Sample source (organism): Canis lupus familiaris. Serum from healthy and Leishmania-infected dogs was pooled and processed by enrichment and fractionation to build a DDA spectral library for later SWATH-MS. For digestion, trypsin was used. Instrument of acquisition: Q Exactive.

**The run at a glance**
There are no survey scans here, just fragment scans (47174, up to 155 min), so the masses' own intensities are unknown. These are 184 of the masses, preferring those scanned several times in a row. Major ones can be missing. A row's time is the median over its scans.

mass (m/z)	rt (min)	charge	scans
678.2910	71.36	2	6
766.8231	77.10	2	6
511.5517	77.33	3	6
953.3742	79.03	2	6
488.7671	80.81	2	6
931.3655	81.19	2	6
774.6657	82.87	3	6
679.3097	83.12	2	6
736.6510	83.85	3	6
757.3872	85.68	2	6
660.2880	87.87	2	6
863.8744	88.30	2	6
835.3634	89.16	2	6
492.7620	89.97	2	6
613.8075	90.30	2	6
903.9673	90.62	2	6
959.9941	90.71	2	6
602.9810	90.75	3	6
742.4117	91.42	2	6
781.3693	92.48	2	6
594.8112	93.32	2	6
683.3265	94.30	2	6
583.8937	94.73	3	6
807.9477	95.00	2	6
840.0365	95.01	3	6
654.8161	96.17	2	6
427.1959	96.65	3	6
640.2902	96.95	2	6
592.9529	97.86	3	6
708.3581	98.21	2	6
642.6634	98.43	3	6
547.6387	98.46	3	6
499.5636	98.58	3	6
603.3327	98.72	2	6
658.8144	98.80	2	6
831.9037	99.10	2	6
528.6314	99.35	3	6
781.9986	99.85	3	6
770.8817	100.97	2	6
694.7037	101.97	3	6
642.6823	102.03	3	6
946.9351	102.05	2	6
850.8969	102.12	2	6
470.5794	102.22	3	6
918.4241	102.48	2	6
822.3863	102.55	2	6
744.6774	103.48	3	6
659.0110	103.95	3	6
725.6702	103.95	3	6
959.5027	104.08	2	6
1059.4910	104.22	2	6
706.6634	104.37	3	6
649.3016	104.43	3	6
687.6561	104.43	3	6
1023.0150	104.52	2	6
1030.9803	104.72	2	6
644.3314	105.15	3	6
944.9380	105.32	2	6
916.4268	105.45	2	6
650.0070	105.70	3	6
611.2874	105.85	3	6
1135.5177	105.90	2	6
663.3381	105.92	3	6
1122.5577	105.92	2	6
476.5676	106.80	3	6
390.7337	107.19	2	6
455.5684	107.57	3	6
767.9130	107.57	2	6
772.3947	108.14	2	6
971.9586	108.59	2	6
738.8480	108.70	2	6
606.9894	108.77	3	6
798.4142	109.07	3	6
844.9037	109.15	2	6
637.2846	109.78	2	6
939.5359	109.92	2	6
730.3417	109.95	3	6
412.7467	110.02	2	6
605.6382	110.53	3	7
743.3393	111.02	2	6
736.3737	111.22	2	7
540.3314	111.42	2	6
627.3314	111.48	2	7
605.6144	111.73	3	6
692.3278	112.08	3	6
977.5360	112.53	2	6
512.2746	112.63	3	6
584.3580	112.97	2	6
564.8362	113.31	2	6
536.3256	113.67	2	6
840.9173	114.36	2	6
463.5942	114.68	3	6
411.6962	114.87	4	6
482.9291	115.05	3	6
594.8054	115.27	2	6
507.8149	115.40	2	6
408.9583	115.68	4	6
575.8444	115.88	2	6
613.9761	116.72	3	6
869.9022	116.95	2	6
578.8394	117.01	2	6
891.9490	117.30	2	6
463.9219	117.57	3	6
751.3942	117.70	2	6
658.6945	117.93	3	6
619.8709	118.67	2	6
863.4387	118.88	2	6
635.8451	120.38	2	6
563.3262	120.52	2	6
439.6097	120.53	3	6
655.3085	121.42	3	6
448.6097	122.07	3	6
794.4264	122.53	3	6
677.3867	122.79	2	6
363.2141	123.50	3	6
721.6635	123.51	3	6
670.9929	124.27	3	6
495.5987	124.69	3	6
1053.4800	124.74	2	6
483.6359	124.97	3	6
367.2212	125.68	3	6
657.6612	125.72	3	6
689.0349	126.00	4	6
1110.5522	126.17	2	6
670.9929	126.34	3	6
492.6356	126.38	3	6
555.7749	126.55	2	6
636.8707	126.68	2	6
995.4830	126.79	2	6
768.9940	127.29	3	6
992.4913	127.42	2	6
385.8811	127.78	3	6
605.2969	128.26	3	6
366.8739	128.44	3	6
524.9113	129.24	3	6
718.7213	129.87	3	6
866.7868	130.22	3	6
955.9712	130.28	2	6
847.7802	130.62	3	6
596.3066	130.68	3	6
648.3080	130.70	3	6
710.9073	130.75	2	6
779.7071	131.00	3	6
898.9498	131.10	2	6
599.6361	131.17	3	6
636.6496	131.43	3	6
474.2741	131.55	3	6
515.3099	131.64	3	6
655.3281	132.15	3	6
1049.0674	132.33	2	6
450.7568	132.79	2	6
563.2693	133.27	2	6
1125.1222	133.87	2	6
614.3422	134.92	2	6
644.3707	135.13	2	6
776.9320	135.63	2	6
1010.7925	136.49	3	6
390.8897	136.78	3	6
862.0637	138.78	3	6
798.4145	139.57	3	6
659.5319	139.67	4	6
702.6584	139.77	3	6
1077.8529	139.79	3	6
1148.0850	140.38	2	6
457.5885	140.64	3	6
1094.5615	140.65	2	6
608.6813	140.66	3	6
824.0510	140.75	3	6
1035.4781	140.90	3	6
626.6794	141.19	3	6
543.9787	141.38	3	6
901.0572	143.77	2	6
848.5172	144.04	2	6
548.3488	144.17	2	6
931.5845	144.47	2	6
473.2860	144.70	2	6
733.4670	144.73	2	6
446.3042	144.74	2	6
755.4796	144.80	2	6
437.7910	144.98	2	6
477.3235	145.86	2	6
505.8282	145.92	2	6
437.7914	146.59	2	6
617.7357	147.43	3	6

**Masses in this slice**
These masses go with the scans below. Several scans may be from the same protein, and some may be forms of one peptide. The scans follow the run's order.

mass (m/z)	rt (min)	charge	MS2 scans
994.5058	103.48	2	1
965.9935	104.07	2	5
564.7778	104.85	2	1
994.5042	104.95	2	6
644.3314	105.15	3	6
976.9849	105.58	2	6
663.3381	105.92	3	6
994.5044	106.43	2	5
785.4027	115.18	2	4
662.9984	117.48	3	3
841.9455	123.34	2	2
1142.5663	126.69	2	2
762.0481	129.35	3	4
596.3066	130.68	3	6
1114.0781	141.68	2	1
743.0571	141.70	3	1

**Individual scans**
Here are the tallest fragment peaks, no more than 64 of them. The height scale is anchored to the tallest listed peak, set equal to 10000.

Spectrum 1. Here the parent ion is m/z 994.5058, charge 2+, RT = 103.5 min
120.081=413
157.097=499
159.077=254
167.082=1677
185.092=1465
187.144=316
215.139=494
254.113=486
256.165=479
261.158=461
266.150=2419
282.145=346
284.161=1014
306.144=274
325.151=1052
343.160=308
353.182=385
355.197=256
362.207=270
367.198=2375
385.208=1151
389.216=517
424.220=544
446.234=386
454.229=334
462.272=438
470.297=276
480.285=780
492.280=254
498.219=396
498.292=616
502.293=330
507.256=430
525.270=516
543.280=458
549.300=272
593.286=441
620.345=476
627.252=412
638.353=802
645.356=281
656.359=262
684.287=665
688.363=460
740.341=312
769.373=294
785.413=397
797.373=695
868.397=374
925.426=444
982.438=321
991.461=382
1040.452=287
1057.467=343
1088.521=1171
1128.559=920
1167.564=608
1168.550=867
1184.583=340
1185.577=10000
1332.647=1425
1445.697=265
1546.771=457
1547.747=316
First choice: ASPSVTLFPPSSEE(cam)LGANK, 70%
From: Ig-like domain-containing protein (A0A8C0P0U2), if the peptide is right
Annotated peaks: 261.158 y2+, 389.216 y4+, 502.293 y5+, 688.363 y6+, 991.461 y9+, 1088.521 y10+, 1185.577 y11+, 593.286 y11++, 1332.647 y12+, 1546.771 y14+, 159.077 b2+, 343.160 b4+, 543.280 b6+, 656.359 b7+, 1167.564 y11-H2O+, 1168.550 y11-NH3+, 325.151 b4-H2O+, 424.220 b5-H2O+, 525.270 b6-H2O+, 638.353 b7-H2O+, 785.413 b8-H2O+, 157.097 int(SP-CO), 167.082 int(SP-H2O), 185.092 int(SP), 187.144 int(TL-CO), 215.139 int(TL), 266.150 int(PSV-H2O), 282.145 int(PPS), 284.161 int(PSV), 362.207 int(TLF), 385.208 int(PSVT), 498.219 int(PPSSE), 498.292 int(PSVTL), 645.356 int(PSVTLF), 684.287 int(PPSSEE(cam)), 120.081 imm(F)

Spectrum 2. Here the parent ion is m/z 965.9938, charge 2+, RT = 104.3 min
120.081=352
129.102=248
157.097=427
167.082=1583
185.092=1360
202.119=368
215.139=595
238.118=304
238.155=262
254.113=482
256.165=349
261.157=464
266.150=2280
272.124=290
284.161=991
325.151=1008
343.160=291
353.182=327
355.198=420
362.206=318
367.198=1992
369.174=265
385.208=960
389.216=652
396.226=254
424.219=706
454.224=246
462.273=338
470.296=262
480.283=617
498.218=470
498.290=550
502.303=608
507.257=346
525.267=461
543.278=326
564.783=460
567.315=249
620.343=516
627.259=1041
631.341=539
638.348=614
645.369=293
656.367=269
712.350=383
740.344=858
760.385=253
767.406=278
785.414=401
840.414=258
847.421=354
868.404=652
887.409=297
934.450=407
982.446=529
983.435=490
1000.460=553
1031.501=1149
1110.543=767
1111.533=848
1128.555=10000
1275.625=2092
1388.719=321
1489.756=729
First choice: ASPSVTLFPPSSEELGANK, 99%
From: Ig-like domain-containing protein (A0A8C0P0U2)
Annotated peaks: 261.157 y2+, 389.216 y4+, 502.303 y5+, 631.341 y6+, 760.385 y7+, 847.421 y8+, 934.450 y9+, 1031.501 y10+, 1128.555 y11+, 564.783 y11++, 1275.625 y12+, 1388.719 y13+, 1489.756 y14+, 343.160 b4+, 543.278 b6+, 656.367 b7+, 129.102 y1-H2O+, 507.257 y10-H2O++, 1110.543 y11-H2O+, 1111.533 y11-NH3+, 238.118 b3-H2O+, 325.151 b4-H2O+, 424.219 b5-H2O+, 525.267 b6-H2O+, 638.348 b7-H2O+, 785.414 b8-H2O+, 157.097 int(SP-CO), 167.082 int(SP-H2O), 185.092 int(SP), 215.139 int(TL), 254.113 int(SPS-H2O), 266.150 int(PSV-H2O), 272.124 int(SPS), 284.161 int(PSV), 362.206 int(TLF), 385.208 int(PSVT), 498.218 int(PPSSE), 498.290 int(PSVTL), 120.081 imm(F)

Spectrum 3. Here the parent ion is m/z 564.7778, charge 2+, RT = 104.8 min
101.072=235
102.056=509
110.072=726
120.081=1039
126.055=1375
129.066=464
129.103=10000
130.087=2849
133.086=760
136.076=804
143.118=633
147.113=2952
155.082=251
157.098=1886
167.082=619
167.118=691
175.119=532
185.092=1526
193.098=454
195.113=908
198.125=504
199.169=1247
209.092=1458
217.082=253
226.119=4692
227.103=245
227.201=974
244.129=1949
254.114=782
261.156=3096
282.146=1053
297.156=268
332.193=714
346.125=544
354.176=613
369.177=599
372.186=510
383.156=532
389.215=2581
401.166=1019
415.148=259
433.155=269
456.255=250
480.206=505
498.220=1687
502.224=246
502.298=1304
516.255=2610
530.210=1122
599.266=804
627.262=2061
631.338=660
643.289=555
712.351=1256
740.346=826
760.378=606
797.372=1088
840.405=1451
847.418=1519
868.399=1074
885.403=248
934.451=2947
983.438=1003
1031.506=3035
Relative to scan 2, the neutral mass is about 802.43 Da lighter. Recurring here: scan 2's y2+, y4+, y5+, y6+, y7+, y8+, y9+ and y10+.
First choice: PPSSEELGANK, 90%
From: Ig-like domain-containing protein (A0A8C0P0U2)
Annotated peaks: 147.113 y1+, 261.156 y2+, 332.193 y3+, 389.215 y4+, 502.298 y5+, 631.338 y6+, 760.378 y7+, 847.418 y8+, 934.451 y9+, 1031.506 y10+, 516.255 y10++, 195.113 b2+, 282.146 b3+, 369.177 b4+, 498.220 b5+, 627.262 b6+, 740.346 b7+, 797.372 b8+, 868.399 b9+, 129.103 y1-H2O+, 130.087 y1-NH3+, 244.129 y2-NH3+, 372.186 y4-NH3+, 480.206 b5-H2O+, 167.118 a2+, 599.266 a6+, 712.351 a7+, 101.072 int(GA-CO), 129.066 int(GA), 157.098 int(PS-CO), 167.082 int(PS-H2O), 185.092 int(PS), 217.082 int(SE), 346.125 int(SEE), 401.166 int(PSSE), 433.155 int(SSEE), 530.210 int(PSSEE), 102.056 imm(E)

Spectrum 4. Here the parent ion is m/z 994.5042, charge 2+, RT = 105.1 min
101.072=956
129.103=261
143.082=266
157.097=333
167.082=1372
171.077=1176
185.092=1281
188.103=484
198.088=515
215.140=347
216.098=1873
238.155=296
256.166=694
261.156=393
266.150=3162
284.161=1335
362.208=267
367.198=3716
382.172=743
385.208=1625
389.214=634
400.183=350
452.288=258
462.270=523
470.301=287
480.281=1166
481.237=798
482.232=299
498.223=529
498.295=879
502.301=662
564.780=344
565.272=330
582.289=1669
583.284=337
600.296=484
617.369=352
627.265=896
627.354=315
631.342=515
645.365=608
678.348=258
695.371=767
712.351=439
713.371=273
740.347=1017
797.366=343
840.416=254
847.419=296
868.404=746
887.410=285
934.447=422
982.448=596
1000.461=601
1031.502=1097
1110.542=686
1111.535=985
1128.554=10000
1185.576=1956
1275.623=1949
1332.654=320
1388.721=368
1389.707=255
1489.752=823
Compared with scan 2, this peptide measures about 57.02 Da heavier. Recurring here: that scan's y6+, y8+, y9+, y10+, y11+, y11++, y12+ and y14+. Moved by the same mass: scan 2's b4+ to 400.183, b6+ to 600.296.
First choice: (cam)-ASPSVTLFPPSSEELGANK, 75%
From: Ig-like domain-containing protein (A0A8C0P0U2), if the peptide is right
Annotated peaks: 261.156 y2+, 389.214 y4+, 502.301 y5+, 631.342 y6+, 847.419 y8+, 934.447 y9+, 1031.502 y10+, 1128.554 y11+, 564.780 y11++, 1275.623 y12+, 1489.752 y14+, 216.098 b2+, 400.183 b4+, 600.296 b6+, 129.103 y1-H2O+, 1110.542 y11-H2O+, 1111.535 y11-NH3+, 198.088 b2-H2O+, 382.172 b4-H2O+, 481.237 b5-H2O+, 582.289 b6-H2O+, 695.371 b7-H2O+, 101.072 a1+, 188.103 a2+, 157.097 int(SP-CO), 167.082 int(SP-H2O), 185.092 int(SP), 215.140 int(TL), 266.150 int(PSV-H2O), 284.161 int(PSV), 362.208 int(TLF), 385.208 int(PSVT), 498.223 int(PPSSE), 498.295 int(PSVTL), 627.265 int(PPSSEE), 645.365 int(PSVTLF)

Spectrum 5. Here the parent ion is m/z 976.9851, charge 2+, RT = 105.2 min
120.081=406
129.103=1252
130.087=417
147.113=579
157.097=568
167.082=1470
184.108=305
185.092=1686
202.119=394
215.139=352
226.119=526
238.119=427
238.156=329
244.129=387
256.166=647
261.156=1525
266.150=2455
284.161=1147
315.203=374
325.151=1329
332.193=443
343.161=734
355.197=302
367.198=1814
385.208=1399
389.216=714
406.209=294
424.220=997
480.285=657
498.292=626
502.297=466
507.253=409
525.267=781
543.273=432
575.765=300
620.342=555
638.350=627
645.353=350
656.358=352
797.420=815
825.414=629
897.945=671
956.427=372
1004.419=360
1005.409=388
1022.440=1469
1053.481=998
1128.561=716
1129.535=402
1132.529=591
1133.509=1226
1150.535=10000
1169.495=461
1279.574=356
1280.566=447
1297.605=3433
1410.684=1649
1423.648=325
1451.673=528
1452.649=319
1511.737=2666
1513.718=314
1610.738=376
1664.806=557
Compared with scan 2, this peptide measures about 21.98 Da heavier. The peaks in common include scan 2's b4+, b6+, b7+, y2+, y4+ and y5+. Moved by the same mass, divided by the ion's charge: that scan's y9+ to 956.427, y10+ to 1053.481, y11+ to 1150.535, y11++ to 575.765, y12+ to 1297.605.
First choice: ASPSVTLFPPSSEELGANK with a sodium ion in place of a proton (+21.982 Da) (unlocalised), 90%
From: Ig-like domain-containing protein (A0A8C0P0U2)
Annotated peaks: 147.113 y1+, 261.156 y2+, 332.193 y3+, 389.216 y4+, 502.297 y5+, 956.427 y9+, 1053.481 y10+, 1150.535 y11+, 575.765 y11++, 1297.605 y12+, 1410.684 y13+, 1511.737 y14+, 897.945 y17++, 343.161 b4+, 543.273 b6+, 656.358 b7+, 1451.673 b14+, 129.103 y1-H2O+, 130.087 y1-NH3+, 244.129 y2-NH3+, 1132.529 y11-H2O+, 1133.509 y11-NH3+, 1280.566 y12-NH3+, 238.119 b3-H2O+, 325.151 b4-H2O+, 424.220 b5-H2O+, 525.267 b6-H2O+, 638.350 b7-H2O+, 157.097 int(SP-CO), 167.082 int(SP-H2O), 185.092 int(SP), 215.139 int(TL), 266.150 int(PSV-H2O), 284.161 int(PSV), 385.208 int(PSVT), 498.292 int(PSVTL), 120.081 imm(F)

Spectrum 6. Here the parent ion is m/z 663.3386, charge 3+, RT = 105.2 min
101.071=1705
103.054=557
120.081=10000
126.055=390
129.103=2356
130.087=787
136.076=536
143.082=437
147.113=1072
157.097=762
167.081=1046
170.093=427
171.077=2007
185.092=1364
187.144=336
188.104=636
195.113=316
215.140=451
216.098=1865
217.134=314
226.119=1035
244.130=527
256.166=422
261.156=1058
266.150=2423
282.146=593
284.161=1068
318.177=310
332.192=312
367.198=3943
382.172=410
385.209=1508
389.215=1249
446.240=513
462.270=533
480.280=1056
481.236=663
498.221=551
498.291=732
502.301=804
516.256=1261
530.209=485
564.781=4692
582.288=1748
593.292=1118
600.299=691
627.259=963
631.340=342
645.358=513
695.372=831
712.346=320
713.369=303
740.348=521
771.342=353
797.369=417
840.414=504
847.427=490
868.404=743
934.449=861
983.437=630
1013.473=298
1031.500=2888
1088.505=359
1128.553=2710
Against scan 2, this peptide measures about 57.02 Da heavier. The peaks in common include scan 2's y2+, y4+, y5+, y6+, y9+, y10+, y11+ and y11++. Moved by the same mass: that scan's b6+ to 600.299.
First choice: (cam)-ASPSVTLFPPSSEELGANK, 70%
From: Ig-like domain-containing protein (A0A8C0P0U2), if the peptide is right
Annotated peaks: 147.113 y1+, 261.156 y2+, 332.192 y3+, 389.215 y4+, 195.113 y4++, 502.301 y5+, 631.340 y6+, 934.449 y9+, 1031.500 y10+, 516.256 y10++, 1128.553 y11+, 564.781 y11++, 216.098 b2+, 600.299 b6+, 129.103 y1-H2O+, 130.087 y1-NH3+, 244.130 y2-NH3+, 382.172 b4-H2O+, 481.236 b5-H2O+, 582.288 b6-H2O+, 695.372 b7-H2O+, 101.071 a1+, 188.104 a2+, 157.097 int(SP-CO), 167.081 int(SP-H2O), 185.092 int(SP), 187.144 int(TL-CO), 215.140 int(TL), 266.150 int(PSV-H2O), 282.146 int(PPS), 284.161 int(PSV), 385.209 int(PSVT), 498.221 int(PPSSE), 498.291 int(PSVTL), 530.209 int(PSSEE), 627.259 int(PPSSEE), 645.358 int(PSVTLF), 120.081 imm(F)

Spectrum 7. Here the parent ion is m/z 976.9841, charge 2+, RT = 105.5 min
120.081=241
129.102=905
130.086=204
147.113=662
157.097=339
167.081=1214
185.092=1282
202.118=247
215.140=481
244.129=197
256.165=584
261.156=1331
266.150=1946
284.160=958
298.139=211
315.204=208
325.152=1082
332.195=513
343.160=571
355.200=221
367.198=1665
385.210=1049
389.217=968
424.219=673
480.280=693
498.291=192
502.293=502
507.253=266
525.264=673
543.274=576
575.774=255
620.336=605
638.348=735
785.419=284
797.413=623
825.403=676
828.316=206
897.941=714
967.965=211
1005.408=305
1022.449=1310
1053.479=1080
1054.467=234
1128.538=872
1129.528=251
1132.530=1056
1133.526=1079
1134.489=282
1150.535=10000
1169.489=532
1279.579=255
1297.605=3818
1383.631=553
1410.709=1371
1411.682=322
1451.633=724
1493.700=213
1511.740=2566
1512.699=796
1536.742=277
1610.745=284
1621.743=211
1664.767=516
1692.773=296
Same precursor as scan 5 and at about the same time. The peaks in common include that scan's y5+, y10+, y11+, y11++, y12+, y13+, y14+ and y17++.
First choice: ASPSVTLFPPSSEELGANK + a sodium ion in place of a proton (+21.982 Da) (site open), 90%
From: Ig-like domain-containing protein (A0A8C0P0U2)
Annotated peaks: 147.113 y1+, 261.156 y2+, 332.195 y3+, 389.217 y4+, 502.293 y5+, 1053.479 y10+, 1150.535 y11+, 575.774 y11++, 1297.605 y12+, 1410.709 y13+, 1511.740 y14+, 897.941 y17++, 343.160 b4+, 543.274 b6+, 1621.743 b16+, 129.102 y1-H2O+, 130.086 y1-NH3+, 244.129 y2-NH3+, 1132.530 y11-H2O+, 1133.526 y11-NH3+, 1279.579 y12-H2O+, 1493.700 y14-H2O+, 325.152 b4-H2O+, 424.219 b5-H2O+, 525.264 b6-H2O+, 638.348 b7-H2O+, 785.419 b8-H2O+, 967.965 p-H2O++, 157.097 int(SP-CO), 167.081 int(SP-H2O), 185.092 int(SP), 215.140 int(TL), 266.150 int(PSV-H2O), 284.160 int(PSV), 385.210 int(PSVT), 498.291 int(PSVTL), 120.081 imm(F)

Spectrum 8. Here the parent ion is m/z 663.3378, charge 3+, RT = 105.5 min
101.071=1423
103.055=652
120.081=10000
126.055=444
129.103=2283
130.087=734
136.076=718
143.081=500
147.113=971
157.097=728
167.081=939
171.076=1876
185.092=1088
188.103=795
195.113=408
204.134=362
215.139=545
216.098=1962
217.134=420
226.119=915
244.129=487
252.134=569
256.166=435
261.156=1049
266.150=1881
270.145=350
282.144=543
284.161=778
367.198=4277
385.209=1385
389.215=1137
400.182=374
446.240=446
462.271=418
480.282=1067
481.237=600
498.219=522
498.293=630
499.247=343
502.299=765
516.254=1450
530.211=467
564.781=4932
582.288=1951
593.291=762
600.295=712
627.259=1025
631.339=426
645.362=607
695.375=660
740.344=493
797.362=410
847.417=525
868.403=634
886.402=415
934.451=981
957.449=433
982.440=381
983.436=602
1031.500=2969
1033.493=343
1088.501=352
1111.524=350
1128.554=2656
Compared with scan 2, the neutral mass is about 57.02 Da heavier. The peaks in common include scan 2's y4+, y5+, y6+, y8+, y9+, y10+, y11+ and y11++. Shifted by that mass: scan 2's b4+ to 400.182, b6+ to 600.295.
First choice: (cam)-ASPSVTLFPPSSEELGANK, 70%
From: Ig-like domain-containing protein (A0A8C0P0U2), if the peptide is right
Annotated peaks: 147.113 y1+, 261.156 y2+, 389.215 y4+, 195.113 y4++, 502.299 y5+, 631.339 y6+, 847.417 y8+, 934.451 y9+, 1031.500 y10+, 516.254 y10++, 1128.554 y11+, 564.781 y11++, 216.098 b2+, 400.182 b4+, 499.247 b5+, 600.295 b6+, 129.103 y1-H2O+, 130.087 y1-NH3+, 244.129 y2-NH3+, 1111.524 y11-NH3+, 481.237 b5-H2O+, 582.288 b6-H2O+, 695.375 b7-H2O+, 101.071 a1+, 188.103 a2+, 157.097 int(SP-CO), 167.081 int(SP-H2O), 185.092 int(SP), 215.139 int(TL), 266.150 int(PSV-H2O), 282.144 int(PPS), 284.161 int(PSV), 385.209 int(PSVT), 498.219 int(PPSSE), 498.293 int(PSVTL), 530.211 int(PSSEE), 627.259 int(PPSSEE), 645.362 int(PSVTLF), 120.081 imm(F)

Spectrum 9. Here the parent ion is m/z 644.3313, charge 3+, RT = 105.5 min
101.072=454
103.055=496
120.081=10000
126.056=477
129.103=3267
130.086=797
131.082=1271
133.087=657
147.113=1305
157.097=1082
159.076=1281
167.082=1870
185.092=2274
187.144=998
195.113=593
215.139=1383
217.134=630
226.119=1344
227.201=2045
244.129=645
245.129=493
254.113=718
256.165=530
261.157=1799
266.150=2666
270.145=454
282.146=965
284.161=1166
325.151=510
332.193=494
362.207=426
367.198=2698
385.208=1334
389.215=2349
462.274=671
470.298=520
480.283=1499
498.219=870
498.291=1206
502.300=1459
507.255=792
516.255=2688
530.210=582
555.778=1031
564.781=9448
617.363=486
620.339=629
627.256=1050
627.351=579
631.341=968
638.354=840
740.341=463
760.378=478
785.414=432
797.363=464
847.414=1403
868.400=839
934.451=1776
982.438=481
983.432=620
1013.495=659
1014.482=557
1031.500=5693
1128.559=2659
The same neutral mass as scan 2, in a different charge state. Recurring here: that scan's y5+, y6+, y7+, y8+, y9+, y10+, y11+ and y11++.
First choice: ASPSVTLFPPSSEELGANK, 99%
From: Ig-like domain-containing protein (A0A8C0P0U2)
Annotated peaks: 147.113 y1+, 261.157 y2+, 131.082 y2++, 332.193 y3+, 389.215 y4+, 195.113 y4++, 502.300 y5+, 631.341 y6+, 760.378 y7+, 847.414 y8+, 934.451 y9+, 1031.500 y10+, 516.255 y10++, 1128.559 y11+, 564.781 y11++, 159.076 b2+, 129.103 y1-H2O+, 130.086 y1-NH3+, 244.129 y2-NH3+, 1013.495 y10-H2O+, 1014.482 y10-NH3+, 507.255 y10-H2O++, 555.778 y11-H2O++, 325.151 b4-H2O+, 638.354 b7-H2O+, 785.414 b8-H2O+, 157.097 int(SP-CO), 167.082 int(SP-H2O), 185.092 int(SP), 187.144 int(TL-CO), 215.139 int(TL), 217.134 int(FP-CO), 245.129 int(FP), 266.150 int(PSV-H2O), 282.146 int(PPS), 284.161 int(PSV), 362.207 int(TLF), 385.208 int(PSVT), 498.219 int(PPSSE), 498.291 int(PSVTL), 530.210 int(PSSEE), 120.081 imm(F)

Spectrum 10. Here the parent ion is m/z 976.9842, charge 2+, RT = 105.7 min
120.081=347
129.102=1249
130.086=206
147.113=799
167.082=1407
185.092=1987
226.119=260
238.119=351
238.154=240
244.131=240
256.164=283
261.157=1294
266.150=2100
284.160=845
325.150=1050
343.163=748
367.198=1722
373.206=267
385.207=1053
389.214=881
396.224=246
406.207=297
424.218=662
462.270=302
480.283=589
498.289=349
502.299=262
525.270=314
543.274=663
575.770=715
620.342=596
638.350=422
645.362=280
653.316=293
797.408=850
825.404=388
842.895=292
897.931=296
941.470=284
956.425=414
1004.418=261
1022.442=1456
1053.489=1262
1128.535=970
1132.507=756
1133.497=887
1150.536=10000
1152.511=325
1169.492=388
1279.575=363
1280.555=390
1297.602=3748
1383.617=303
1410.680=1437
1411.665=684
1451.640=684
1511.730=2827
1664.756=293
The same precursor as scan 7 and at about the same time. A modification may sit on another residue here, which would move the fragments between the two sites. Recurring here: that scan's y5+, y10+, y11+, y11++, y12+, y13+, y14+ and y17++.
First choice: ASPSVTLFPPSSEELGANK + a sodium ion in place of a proton (+21.982 Da) (site open), 90%
From: Ig-like domain-containing protein (A0A8C0P0U2)
Annotated peaks: 147.113 y1+, 261.157 y2+, 389.214 y4+, 502.299 y5+, 653.316 y6+, 956.425 y9+, 1053.489 y10+, 1150.536 y11+, 575.770 y11++, 1297.602 y12+, 1410.680 y13+, 1511.730 y14+, 897.931 y17++, 941.470 y18++, 343.163 b4+, 543.274 b6+, 1451.640 b14+, 129.102 y1-H2O+, 130.086 y1-NH3+, 244.131 y2-NH3+, 1132.507 y11-H2O+, 1133.497 y11-NH3+, 1279.575 y12-H2O+, 1280.555 y12-NH3+, 797.408 y15-NH3++, 238.119 b3-H2O+, 325.150 b4-H2O+, 424.218 b5-H2O+, 525.270 b6-H2O+, 638.350 b7-H2O+, 167.082 int(SP-H2O), 185.092 int(SP), 266.150 int(PSV-H2O), 284.160 int(PSV), 385.207 int(PSVT), 498.289 int(PSVTL), 645.362 int(PSVTLF), 120.081 imm(F)

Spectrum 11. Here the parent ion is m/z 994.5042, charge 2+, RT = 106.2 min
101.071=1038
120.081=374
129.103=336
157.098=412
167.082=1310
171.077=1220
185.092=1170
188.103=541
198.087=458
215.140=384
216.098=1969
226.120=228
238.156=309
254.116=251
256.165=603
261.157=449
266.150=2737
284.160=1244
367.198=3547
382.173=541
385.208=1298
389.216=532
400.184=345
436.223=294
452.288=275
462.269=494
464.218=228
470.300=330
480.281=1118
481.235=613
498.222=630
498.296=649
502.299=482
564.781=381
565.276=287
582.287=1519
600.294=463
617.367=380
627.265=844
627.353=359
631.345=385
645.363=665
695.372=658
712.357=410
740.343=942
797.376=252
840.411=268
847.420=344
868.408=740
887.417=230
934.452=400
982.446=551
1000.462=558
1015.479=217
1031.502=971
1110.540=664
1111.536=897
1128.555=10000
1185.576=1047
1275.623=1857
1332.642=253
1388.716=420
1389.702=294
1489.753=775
Relative to scan 2, this peptide measures about 57.02 Da heavier. The peaks in common include scan 2's y8+, y9+, y10+, y11+, y11++, y12+, y13+ and y14+. Shifted by that mass: scan 2's b4+ to 400.184, b6+ to 600.294.
First choice: (cam)-ASPSVTLFPPSSEELGANK, 75%
From: Ig-like domain-containing protein (A0A8C0P0U2), if the peptide is right
Annotated peaks: 261.157 y2+, 389.216 y4+, 502.299 y5+, 631.345 y6+, 847.420 y8+, 934.452 y9+, 1031.502 y10+, 1128.555 y11+, 564.781 y11++, 1275.623 y12+, 1388.716 y13+, 1489.753 y14+, 216.098 b2+, 400.184 b4+, 600.294 b6+, 129.103 y1-H2O+, 1110.540 y11-H2O+, 1111.536 y11-NH3+, 198.087 b2-H2O+, 382.173 b4-H2O+, 481.235 b5-H2O+, 582.287 b6-H2O+, 695.372 b7-H2O+, 101.071 a1+, 188.103 a2+, 157.098 int(SP-CO), 167.082 int(SP-H2O), 185.092 int(SP), 215.140 int(TL), 266.150 int(PSV-H2O), 284.160 int(PSV), 385.208 int(PSVT), 498.222 int(PPSSE), 498.296 int(PSVTL), 627.265 int(PPSSEE), 645.363 int(PSVTLF), 120.081 imm(F)

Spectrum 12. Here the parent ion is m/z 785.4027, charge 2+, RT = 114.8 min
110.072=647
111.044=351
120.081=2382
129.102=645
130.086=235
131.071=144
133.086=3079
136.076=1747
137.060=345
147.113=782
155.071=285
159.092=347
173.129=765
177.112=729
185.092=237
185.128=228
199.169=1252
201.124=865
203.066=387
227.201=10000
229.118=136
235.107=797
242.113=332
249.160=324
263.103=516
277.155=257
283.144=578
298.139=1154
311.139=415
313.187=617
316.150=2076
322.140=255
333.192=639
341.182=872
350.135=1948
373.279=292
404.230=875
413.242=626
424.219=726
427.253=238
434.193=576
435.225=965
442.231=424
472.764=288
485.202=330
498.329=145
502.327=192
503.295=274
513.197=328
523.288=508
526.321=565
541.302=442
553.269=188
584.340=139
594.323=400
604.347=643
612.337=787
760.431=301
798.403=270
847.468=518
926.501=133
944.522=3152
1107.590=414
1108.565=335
First choice: ISDFYPSGVTVAWK, 99%
From: Ig-like domain-containing protein (A0A8C0P0U2)
Annotated peaks: 147.113 y1+, 333.192 y2+, 404.230 y3+, 503.295 y4+, 604.347 y5+, 760.431 y7+, 847.468 y8+, 944.522 y9+, 472.764 y9++, 1107.590 y10+, 201.124 b2+, 316.150 b3+, 129.102 y1-H2O+, 130.086 y1-NH3+, 298.139 b3-H2O+, 173.129 a2+, 242.113 int(PSG), 341.182 int(PSGV), 350.135 int(SDF), 442.231 int(PSGVT), 513.197 int(SDFY), 541.302 int(PSGVTV), 120.081 imm(F), 136.076 imm(Y), 159.092 imm(W)

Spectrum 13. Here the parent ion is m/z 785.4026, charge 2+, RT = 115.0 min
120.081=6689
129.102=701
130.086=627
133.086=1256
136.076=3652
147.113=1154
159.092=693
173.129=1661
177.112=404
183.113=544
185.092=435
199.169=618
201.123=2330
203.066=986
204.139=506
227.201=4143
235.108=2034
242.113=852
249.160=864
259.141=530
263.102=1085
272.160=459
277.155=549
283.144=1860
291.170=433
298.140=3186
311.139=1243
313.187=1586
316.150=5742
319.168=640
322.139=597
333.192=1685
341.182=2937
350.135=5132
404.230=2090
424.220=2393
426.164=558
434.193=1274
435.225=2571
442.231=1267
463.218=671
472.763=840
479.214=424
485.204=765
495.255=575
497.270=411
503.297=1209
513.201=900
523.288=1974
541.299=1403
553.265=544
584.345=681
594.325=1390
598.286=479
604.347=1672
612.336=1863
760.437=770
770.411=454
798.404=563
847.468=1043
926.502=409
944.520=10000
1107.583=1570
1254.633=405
The same precursor as scan 12 and at about the same time. The peaks in common include that scan's y3+, y4+, y5+, y7+, y8+, y9+, y9++ and y10+.
First choice: ISDFYPSGVTVAWK, 99%
From: Ig-like domain-containing protein (A0A8C0P0U2)
Annotated peaks: 147.113 y1+, 333.192 y2+, 404.230 y3+, 503.297 y4+, 604.347 y5+, 760.437 y7+, 847.468 y8+, 944.520 y9+, 472.763 y9++, 1107.583 y10+, 201.123 b2+, 316.150 b3+, 463.218 b4+, 129.102 y1-H2O+, 130.086 y1-NH3+, 926.502 y9-H2O+, 183.113 b2-H2O+, 298.140 b3-H2O+, 173.129 a2+, 435.225 a4+, 185.092 int(PS), 203.066 int(SD), 235.108 int(DF-CO), 242.113 int(PSG), 263.102 int(DF), 272.160 int(TVA), 283.144 int(FY-CO), 311.139 int(FY), 341.182 int(PSGV), 350.135 int(SDF), 426.164 int(DFY), 442.231 int(PSGVT), 513.201 int(SDFY), 541.299 int(PSGVTV), 120.081 imm(F), 136.076 imm(Y), 159.092 imm(W)

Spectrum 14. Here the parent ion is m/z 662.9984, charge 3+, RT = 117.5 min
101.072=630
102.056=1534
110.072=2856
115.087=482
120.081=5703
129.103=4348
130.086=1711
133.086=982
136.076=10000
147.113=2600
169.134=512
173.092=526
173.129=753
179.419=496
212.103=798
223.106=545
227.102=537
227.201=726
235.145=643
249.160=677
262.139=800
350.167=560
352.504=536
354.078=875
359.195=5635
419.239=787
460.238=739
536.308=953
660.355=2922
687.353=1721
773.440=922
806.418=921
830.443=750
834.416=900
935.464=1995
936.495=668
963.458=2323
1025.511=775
First choice: QSNNKYAASSYLSLTPDK, 90%
From: Ig-like domain-containing protein (A0A8C0P0U2)
Annotated peaks: 147.113 y1+, 262.139 y2+, 359.195 y3+, 460.238 y4+, 660.355 y6+, 773.440 y7+, 936.495 y8+, 129.103 y1-H2O+, 130.086 y1-NH3+, 101.072 a1+, 136.076 imm(Y)

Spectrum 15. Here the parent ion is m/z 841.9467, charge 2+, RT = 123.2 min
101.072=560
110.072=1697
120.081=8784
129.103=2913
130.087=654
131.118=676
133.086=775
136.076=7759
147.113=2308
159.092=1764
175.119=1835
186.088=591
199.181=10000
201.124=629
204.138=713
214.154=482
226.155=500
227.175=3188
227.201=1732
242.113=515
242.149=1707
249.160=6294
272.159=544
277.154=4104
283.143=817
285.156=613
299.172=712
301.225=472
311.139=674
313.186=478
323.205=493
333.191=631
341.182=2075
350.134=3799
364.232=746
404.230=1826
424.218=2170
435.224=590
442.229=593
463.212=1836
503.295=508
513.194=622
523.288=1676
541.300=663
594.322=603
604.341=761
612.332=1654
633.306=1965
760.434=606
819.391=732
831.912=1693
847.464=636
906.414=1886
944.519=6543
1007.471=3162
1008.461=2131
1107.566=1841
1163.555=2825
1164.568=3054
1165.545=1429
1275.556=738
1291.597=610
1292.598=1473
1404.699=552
Relative to scan 12, this peptide measures about 113.09 Da heavier. The peaks in common include scan 12's y1+, y2+, y3+, y4+, y5+, y7+, y8+ and y9+.
First choice: LISDFYPSGVTVAWK, 99%
From: Ig-like domain-containing protein (A0A8C0P0U2)
Annotated peaks: 147.113 y1+, 333.191 y2+, 404.230 y3+, 503.295 y4+, 604.341 y5+, 760.434 y7+, 847.464 y8+, 944.519 y9+, 227.175 b2+, 129.103 y1-H2O+, 130.087 y1-NH3+, 199.181 a2+, 201.124 int(IS), 242.113 int(PSG), 272.159 int(TVA), 283.143 int(FY-CO), 311.139 int(FY), 341.182 int(PSGV), 350.134 int(SDF), 442.229 int(PSGVT), 513.194 int(SDFY), 541.300 int(PSGVTV), 120.081 imm(F), 136.076 imm(Y), 159.092 imm(W)

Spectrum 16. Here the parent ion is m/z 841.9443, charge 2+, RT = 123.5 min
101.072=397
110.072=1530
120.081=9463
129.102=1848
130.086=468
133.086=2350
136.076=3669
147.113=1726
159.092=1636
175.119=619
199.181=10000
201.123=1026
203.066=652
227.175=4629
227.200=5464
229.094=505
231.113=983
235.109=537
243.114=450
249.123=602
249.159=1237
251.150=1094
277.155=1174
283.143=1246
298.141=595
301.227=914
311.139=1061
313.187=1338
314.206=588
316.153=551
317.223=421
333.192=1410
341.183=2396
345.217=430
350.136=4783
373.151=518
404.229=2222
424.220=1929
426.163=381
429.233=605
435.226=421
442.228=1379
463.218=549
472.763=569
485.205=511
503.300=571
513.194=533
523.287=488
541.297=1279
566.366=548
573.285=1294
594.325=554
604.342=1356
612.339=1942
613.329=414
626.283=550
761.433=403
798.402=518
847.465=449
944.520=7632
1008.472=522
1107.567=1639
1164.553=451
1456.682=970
Same precursor as scan 15 and at about the same time. Recurring here: that scan's b2+, y1+, y2+, y3+, y4+, y5+, y8+ and y9+.
First choice: LISDFYPSGVTVAWK, 99%
From: Ig-like domain-containing protein (A0A8C0P0U2)
Annotated peaks: 147.113 y1+, 333.192 y2+, 404.229 y3+, 503.300 y4+, 604.342 y5+, 847.465 y8+, 944.520 y9+, 472.763 y9++, 227.175 b2+, 314.206 b3+, 429.233 b4+, 129.102 y1-H2O+, 130.086 y1-NH3+, 199.181 a2+, 201.123 int(IS), 203.066 int(SD), 283.143 int(FY-CO), 311.139 int(FY), 341.183 int(PSGV), 350.136 int(SDF), 426.163 int(DFY), 442.228 int(PSGVT), 463.218 int(ISDF), 513.194 int(SDFY), 541.297 int(PSGVTV), 120.081 imm(F), 136.076 imm(Y), 159.092 imm(W)

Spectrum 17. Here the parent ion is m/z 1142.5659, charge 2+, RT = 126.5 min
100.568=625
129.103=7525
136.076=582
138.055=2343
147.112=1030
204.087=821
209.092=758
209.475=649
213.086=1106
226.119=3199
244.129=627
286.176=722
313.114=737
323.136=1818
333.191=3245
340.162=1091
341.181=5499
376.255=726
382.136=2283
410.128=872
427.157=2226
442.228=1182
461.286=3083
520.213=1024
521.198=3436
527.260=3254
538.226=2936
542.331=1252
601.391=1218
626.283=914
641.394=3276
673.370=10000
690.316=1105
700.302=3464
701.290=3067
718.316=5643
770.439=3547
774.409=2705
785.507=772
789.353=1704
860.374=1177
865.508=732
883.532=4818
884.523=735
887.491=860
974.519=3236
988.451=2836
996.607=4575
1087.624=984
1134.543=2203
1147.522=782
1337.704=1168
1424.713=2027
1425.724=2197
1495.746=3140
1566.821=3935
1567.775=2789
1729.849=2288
First choice: (pyro)-QSNNKYAASSYLSLTPDKWK, 99%
From: Ig-like domain-containing protein (A0A8C0P0U2)
Annotated peaks: 147.112 y1+, 333.191 y2+, 461.286 y3+, 673.370 y5+, 774.409 y6+, 887.491 y7+, 974.519 y8+, 1087.624 y9+, 1337.704 y11+, 1566.821 y14+, 1729.849 y15+, 313.114 b3+, 427.157 b4+, 718.316 b6+, 789.353 b7+, 860.374 b8+, 129.103 y1-H2O+, 410.128 b4-NH3+, 538.226 b5-NH3+, 700.302 b6-H2O+, 701.290 b6-NH3+, 690.316 b13-H2O++, 213.086 int(PD), 244.129 int(DK), 341.181 int(PDK), 442.228 int(TPDK), 527.260 int(PDKW), 136.076 imm(Y)

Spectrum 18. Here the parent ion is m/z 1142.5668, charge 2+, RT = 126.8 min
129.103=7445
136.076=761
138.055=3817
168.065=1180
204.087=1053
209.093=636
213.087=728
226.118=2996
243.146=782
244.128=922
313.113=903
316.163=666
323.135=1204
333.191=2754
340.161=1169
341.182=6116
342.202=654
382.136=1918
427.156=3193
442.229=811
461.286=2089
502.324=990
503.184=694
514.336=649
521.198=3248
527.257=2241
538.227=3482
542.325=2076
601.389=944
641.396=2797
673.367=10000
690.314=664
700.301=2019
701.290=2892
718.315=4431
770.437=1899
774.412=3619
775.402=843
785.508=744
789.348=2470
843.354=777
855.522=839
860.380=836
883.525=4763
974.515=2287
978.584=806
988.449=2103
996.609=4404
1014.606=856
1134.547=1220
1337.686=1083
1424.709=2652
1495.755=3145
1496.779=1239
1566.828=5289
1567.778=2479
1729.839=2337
Same precursor as scan 17 and at about the same time. The peaks in common include scan 17's b8+, y2+, y3+, y5+, y6+, y8+, y11+ and y14+.
First choice: (pyro)-QSNNKYAASSYLSLTPDKWK, 99%
From: Ig-like domain-containing protein (A0A8C0P0U2)
Annotated peaks: 333.191 y2+, 461.286 y3+, 673.367 y5+, 774.412 y6+, 974.515 y8+, 1337.686 y11+, 1495.755 y13+, 1566.828 y14+, 313.113 b3+, 427.156 b4+, 718.315 b6+, 789.348 b7+, 860.380 b8+, 129.103 y1-H2O+, 316.163 y2-NH3+, 775.402 y14-NH3++, 538.227 b5-NH3+, 700.301 b6-H2O+, 701.290 b6-NH3+, 843.354 b8-NH3+, 690.314 b13-H2O++, 213.087 int(PD), 243.146 int(NK), 244.128 int(DK), 341.182 int(PDK), 442.229 int(TPDK), 527.257 int(PDKW), 136.076 imm(Y)

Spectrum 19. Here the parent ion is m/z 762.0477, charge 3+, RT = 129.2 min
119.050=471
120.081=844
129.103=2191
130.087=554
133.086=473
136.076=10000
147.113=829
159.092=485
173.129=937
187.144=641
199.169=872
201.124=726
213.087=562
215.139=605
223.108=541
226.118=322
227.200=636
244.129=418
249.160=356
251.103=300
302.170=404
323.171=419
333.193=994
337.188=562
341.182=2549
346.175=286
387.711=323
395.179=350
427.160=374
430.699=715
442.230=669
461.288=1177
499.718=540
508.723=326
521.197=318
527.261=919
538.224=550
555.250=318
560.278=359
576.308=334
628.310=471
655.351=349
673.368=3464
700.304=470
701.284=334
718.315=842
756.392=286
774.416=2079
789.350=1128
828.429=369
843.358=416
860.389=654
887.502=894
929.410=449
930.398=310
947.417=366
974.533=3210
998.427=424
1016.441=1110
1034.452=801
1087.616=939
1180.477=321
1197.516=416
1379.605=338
The same neutral mass as scan 18, in a different charge state, but 2 min later. Recurring here: that scan's b6+, b7+, b8+, y2+, y3+, y5+, y6+ and y8+.
First choice: (pyro)-QSNNKYAASSYLSLTPDKWK, 99%
From: Ig-like domain-containing protein (A0A8C0P0U2)
Annotated peaks: 147.113 y1+, 333.193 y2+, 461.288 y3+, 576.308 y4+, 673.368 y5+, 337.188 y5++, 774.416 y6+, 387.711 y6++, 887.502 y7+, 974.533 y8+, 1087.616 y9+, 427.160 b4+, 555.250 b5+, 718.315 b6+, 789.350 b7+, 395.179 b7++, 860.389 b8+, 430.699 b8++, 947.417 b9+, 1034.452 b10+, 1197.516 b11+, 129.103 y1-H2O+, 130.087 y1-NH3+, 655.351 y5-H2O+, 538.224 b5-NH3+, 700.304 b6-H2O+, 701.284 b6-NH3+, 843.358 b8-NH3+, 929.410 b9-H2O+, 930.398 b9-NH3+, 1016.441 b10-H2O+, 508.723 b10-H2O++, 1180.477 b11-NH3+, 527.261 a5+, 173.129 int(LS-CO), 187.144 int(LT-CO), 201.124 int(LS), 213.087 int(PD), 215.139 int(LT), 223.108 int(SY-CO), 244.129 int(DK), 251.103 int(SY), 302.170 int(SLT), 341.182 int(PDK), 442.230 int(TPDK), 136.076 imm(Y), 159.092 imm(W)

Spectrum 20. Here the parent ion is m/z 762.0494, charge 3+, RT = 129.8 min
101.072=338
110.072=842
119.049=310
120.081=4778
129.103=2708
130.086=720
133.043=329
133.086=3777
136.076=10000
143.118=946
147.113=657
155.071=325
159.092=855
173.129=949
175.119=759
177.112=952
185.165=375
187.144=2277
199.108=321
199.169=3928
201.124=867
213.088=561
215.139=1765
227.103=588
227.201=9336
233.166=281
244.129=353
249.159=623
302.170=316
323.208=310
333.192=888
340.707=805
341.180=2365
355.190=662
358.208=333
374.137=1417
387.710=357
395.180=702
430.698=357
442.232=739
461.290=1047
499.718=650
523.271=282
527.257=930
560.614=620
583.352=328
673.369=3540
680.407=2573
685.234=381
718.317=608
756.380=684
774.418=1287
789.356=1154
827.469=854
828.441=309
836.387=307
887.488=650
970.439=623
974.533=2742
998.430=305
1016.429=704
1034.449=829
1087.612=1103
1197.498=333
Same precursor as scan 19. Shared peaks include that scan's y2+, y3+, y5+, y6+, y6++, y7+, y8+ and y9+.
First choice: (pyro)-QSNNKYAASSYLSLTPDKWK, 99%
From: Ig-like domain-containing protein (A0A8C0P0U2)
Annotated peaks: 147.113 y1+, 333.192 y2+, 461.290 y3+, 673.369 y5+, 774.418 y6+, 387.710 y6++, 887.488 y7+, 974.533 y8+, 1087.612 y9+, 718.317 b6+, 789.356 b7+, 395.180 b7++, 430.698 b8++, 1034.449 b10+, 1197.498 b11+, 129.103 y1-H2O+, 130.086 y1-NH3+, 1016.429 b10-H2O+, 756.380 p-NH3+++, 302.170 int(SLT), 341.180 int(PDK), 442.232 int(TPDK), 527.257 int(PDKW), 101.072 imm(Q), 136.076 imm(Y), 159.092 imm(W)

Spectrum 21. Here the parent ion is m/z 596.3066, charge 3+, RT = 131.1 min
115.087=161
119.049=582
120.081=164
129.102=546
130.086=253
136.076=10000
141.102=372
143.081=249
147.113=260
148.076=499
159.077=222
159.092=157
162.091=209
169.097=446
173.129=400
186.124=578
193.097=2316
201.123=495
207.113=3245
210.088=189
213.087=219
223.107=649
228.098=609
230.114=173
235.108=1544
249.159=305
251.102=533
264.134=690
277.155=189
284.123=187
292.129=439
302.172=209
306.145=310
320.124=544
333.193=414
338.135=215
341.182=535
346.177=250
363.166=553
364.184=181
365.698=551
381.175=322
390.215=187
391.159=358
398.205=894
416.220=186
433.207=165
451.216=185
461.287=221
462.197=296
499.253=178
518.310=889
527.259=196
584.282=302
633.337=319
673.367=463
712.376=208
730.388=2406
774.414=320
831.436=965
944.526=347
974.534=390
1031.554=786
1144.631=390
First choice: YAASSYLSLTPD(cam)KWK, 40%; YAASSYLSLTPDK(cam)WK, 35%
Same sequence; the site is what is uncertain.
From: Ig-like domain-containing protein (A0A8C0P0U2), if the peptide is right
Annotated peaks for the first candidate: 147.113 y1+, 333.193 y2+, 461.287 y3+, 633.337 y4+, 730.388 y5+, 365.698 y5++, 831.436 y6+, 416.220 y6++, 944.526 y7+, 1031.554 y8+, 1144.631 y9+, 235.108 b2+, 306.145 b3+, 129.102 y1-H2O+, 130.086 y1-NH3+, 712.376 y5-H2O+, 462.197 b5-H2O+, 207.113 a2+, 115.087 int(AA-CO), 143.081 int(AA), 159.077 int(AS), 173.129 int(LS-CO), 201.123 int(LS), 223.107 int(SY-CO), 230.114 int(AAS), 249.159 int(YL-CO), 251.102 int(SY), 277.155 int(YL), 302.172 int(SLT), 320.124 int(SSY-H2O), 338.135 int(SSY), 346.177 int(SYL-H2O), 364.184 int(SYL), 398.205 int(PD(cam)K), 451.216 int(SSYL), 499.253 int(TPD(cam)K), 584.282 int(PD(cam)KW), 136.076 imm(Y), 159.092 imm(W)

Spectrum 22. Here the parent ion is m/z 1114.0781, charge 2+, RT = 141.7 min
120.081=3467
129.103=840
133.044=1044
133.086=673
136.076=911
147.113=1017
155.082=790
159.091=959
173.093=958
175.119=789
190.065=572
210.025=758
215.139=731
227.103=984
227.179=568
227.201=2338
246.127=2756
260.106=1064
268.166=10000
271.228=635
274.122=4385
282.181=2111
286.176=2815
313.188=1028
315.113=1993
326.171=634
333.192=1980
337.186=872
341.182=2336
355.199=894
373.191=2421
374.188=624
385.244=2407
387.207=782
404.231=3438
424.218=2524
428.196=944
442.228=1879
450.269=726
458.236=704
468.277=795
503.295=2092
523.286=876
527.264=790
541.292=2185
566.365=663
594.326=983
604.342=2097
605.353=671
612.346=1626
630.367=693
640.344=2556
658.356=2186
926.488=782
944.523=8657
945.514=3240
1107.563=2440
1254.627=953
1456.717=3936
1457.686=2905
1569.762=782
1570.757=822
Compared with scan 15, the neutral mass is about 544.26 Da heavier. Shared peaks include that scan's y1+, y2+, y3+, y4+, y5+ and y9+.
First choice: ATLVC(cam)LISDFYPSGVTVAWK, 99%
From: Ig-like domain-containing protein (A0A8C0P0U2)
Annotated peaks: 147.113 y1+, 333.192 y2+, 404.231 y3+, 503.295 y4+, 604.342 y5+, 944.523 y9+, 1107.563 y10+, 1254.627 y11+, 1456.717 y13+, 173.093 b2+, 286.176 b3+, 385.244 b4+, 658.356 b6+, 129.103 y1-H2O+, 387.207 y3-NH3+, 155.082 b2-H2O+, 268.166 b3-H2O+, 527.264 b5-H2O+, 640.344 b6-H2O+, 630.367 a6+, 215.139 int(TL), 246.127 int(C(cam)L-CO), 260.106 int(VC(cam)), 274.122 int(C(cam)L), 341.182 int(PSGV), 373.191 int(LVC(cam)), 442.228 int(PSGVT), 120.081 imm(F), 133.044 imm(C(cam)), 136.076 imm(Y), 159.091 imm(W)

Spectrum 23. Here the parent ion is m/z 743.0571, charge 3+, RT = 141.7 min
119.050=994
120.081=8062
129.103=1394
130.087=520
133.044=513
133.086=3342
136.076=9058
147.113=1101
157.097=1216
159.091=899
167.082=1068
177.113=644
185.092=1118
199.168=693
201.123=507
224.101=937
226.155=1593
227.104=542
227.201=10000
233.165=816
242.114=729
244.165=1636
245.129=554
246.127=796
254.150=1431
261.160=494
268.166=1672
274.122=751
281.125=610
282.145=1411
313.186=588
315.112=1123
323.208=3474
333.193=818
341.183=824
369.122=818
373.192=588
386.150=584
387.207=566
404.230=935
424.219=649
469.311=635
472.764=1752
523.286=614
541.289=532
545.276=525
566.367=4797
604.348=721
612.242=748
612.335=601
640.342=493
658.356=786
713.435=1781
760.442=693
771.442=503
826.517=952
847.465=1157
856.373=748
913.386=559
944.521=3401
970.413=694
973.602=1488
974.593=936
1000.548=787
Same neutral mass as scan 22, in a different charge state and at about the same time. The peaks in common include scan 22's b6+, y1+, y2+, y3+, y5+ and y9+.
First choice: ATLVC(cam)LISDFYPSGVTVAWK, 99%
From: Ig-like domain-containing protein (A0A8C0P0U2)
Annotated peaks: 147.113 y1+, 333.193 y2+, 404.230 y3+, 604.348 y5+, 760.442 y7+, 847.465 y8+, 944.521 y9+, 472.764 y9++, 545.276 b5+, 658.356 b6+, 771.442 b7+, 129.103 y1-H2O+, 130.087 y1-NH3+, 387.207 y3-NH3+, 268.166 b3-H2O+, 640.342 b6-H2O+, 224.101 int(PSG-H2O), 242.114 int(PSG), 341.183 int(PSGV), 373.192 int(LVC(cam)), 120.081 imm(F), 133.044 imm(C(cam)), 136.076 imm(Y), 159.091 imm(W)

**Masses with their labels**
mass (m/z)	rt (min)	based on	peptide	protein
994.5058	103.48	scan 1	ASPSVTLFPPSSEE(cam)LGANK (uncertain)	Ig-like domain-containing protein (A0A8C0P0U2), if the peptide is right
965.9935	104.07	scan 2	ASPSVTLFPPSSEELGANK	Ig-like domain-containing protein (A0A8C0P0U2)
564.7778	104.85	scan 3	PPSSEELGANK	Ig-like domain-containing protein (A0A8C0P0U2)
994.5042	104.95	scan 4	(cam)-ASPSVTLFPPSSEELGANK (uncertain)	Ig-like domain-containing protein (A0A8C0P0U2), if the peptide is right
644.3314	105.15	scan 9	ASPSVTLFPPSSEELGANK	Ig-like domain-containing protein (A0A8C0P0U2)
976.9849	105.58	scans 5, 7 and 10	ASPSVTLFPPSSEELGANK and a sodium ion in place of a proton (+21.982 Da), position not fixed by the fragments	Ig-like domain-containing protein (A0A8C0P0U2)
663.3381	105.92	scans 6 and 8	(cam)-ASPSVTLFPPSSEELGANK (uncertain)	Ig-like domain-containing protein (A0A8C0P0U2), if the peptide is right
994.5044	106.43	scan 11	(cam)-ASPSVTLFPPSSEELGANK (uncertain)	Ig-like domain-containing protein (A0A8C0P0U2), if the peptide is right
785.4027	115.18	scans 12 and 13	ISDFYPSGVTVAWK	Ig-like domain-containing protein (A0A8C0P0U2)
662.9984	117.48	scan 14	QSNNKYAASSYLSLTPDK	Ig-like domain-containing protein (A0A8C0P0U2)
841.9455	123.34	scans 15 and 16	LISDFYPSGVTVAWK	Ig-like domain-containing protein (A0A8C0P0U2)
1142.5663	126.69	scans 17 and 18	(pyro)-QSNNKYAASSYLSLTPDKWK	Ig-like domain-containing protein (A0A8C0P0U2)
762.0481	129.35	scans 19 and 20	(pyro)-QSNNKYAASSYLSLTPDKWK	Ig-like domain-containing protein (A0A8C0P0U2)
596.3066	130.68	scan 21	YAASSYLSLTPD(cam)KWK (only a guess)	Ig-like domain-containing protein (A0A8C0P0U2), if the peptide is right
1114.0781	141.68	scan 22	ATLVC(cam)LISDFYPSGVTVAWK	Ig-like domain-containing protein (A0A8C0P0U2)
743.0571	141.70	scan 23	ATLVC(cam)LISDFYPSGVTVAWK	Ig-like domain-containing protein (A0A8C0P0U2)

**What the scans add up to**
- Scans 2, 3, 5, 7, 9, 10, 12, 13, 14, 15, 16, 17, 18, 19, 20, 22 and 23: 7 peptides of Ig-like domain-containing protein (A0A8C0P0U2). These scans cover residues 126-164 and 182-201 of its 227 residues. Scans 1, 4, 6, 8, 11 and 21 may belong here too.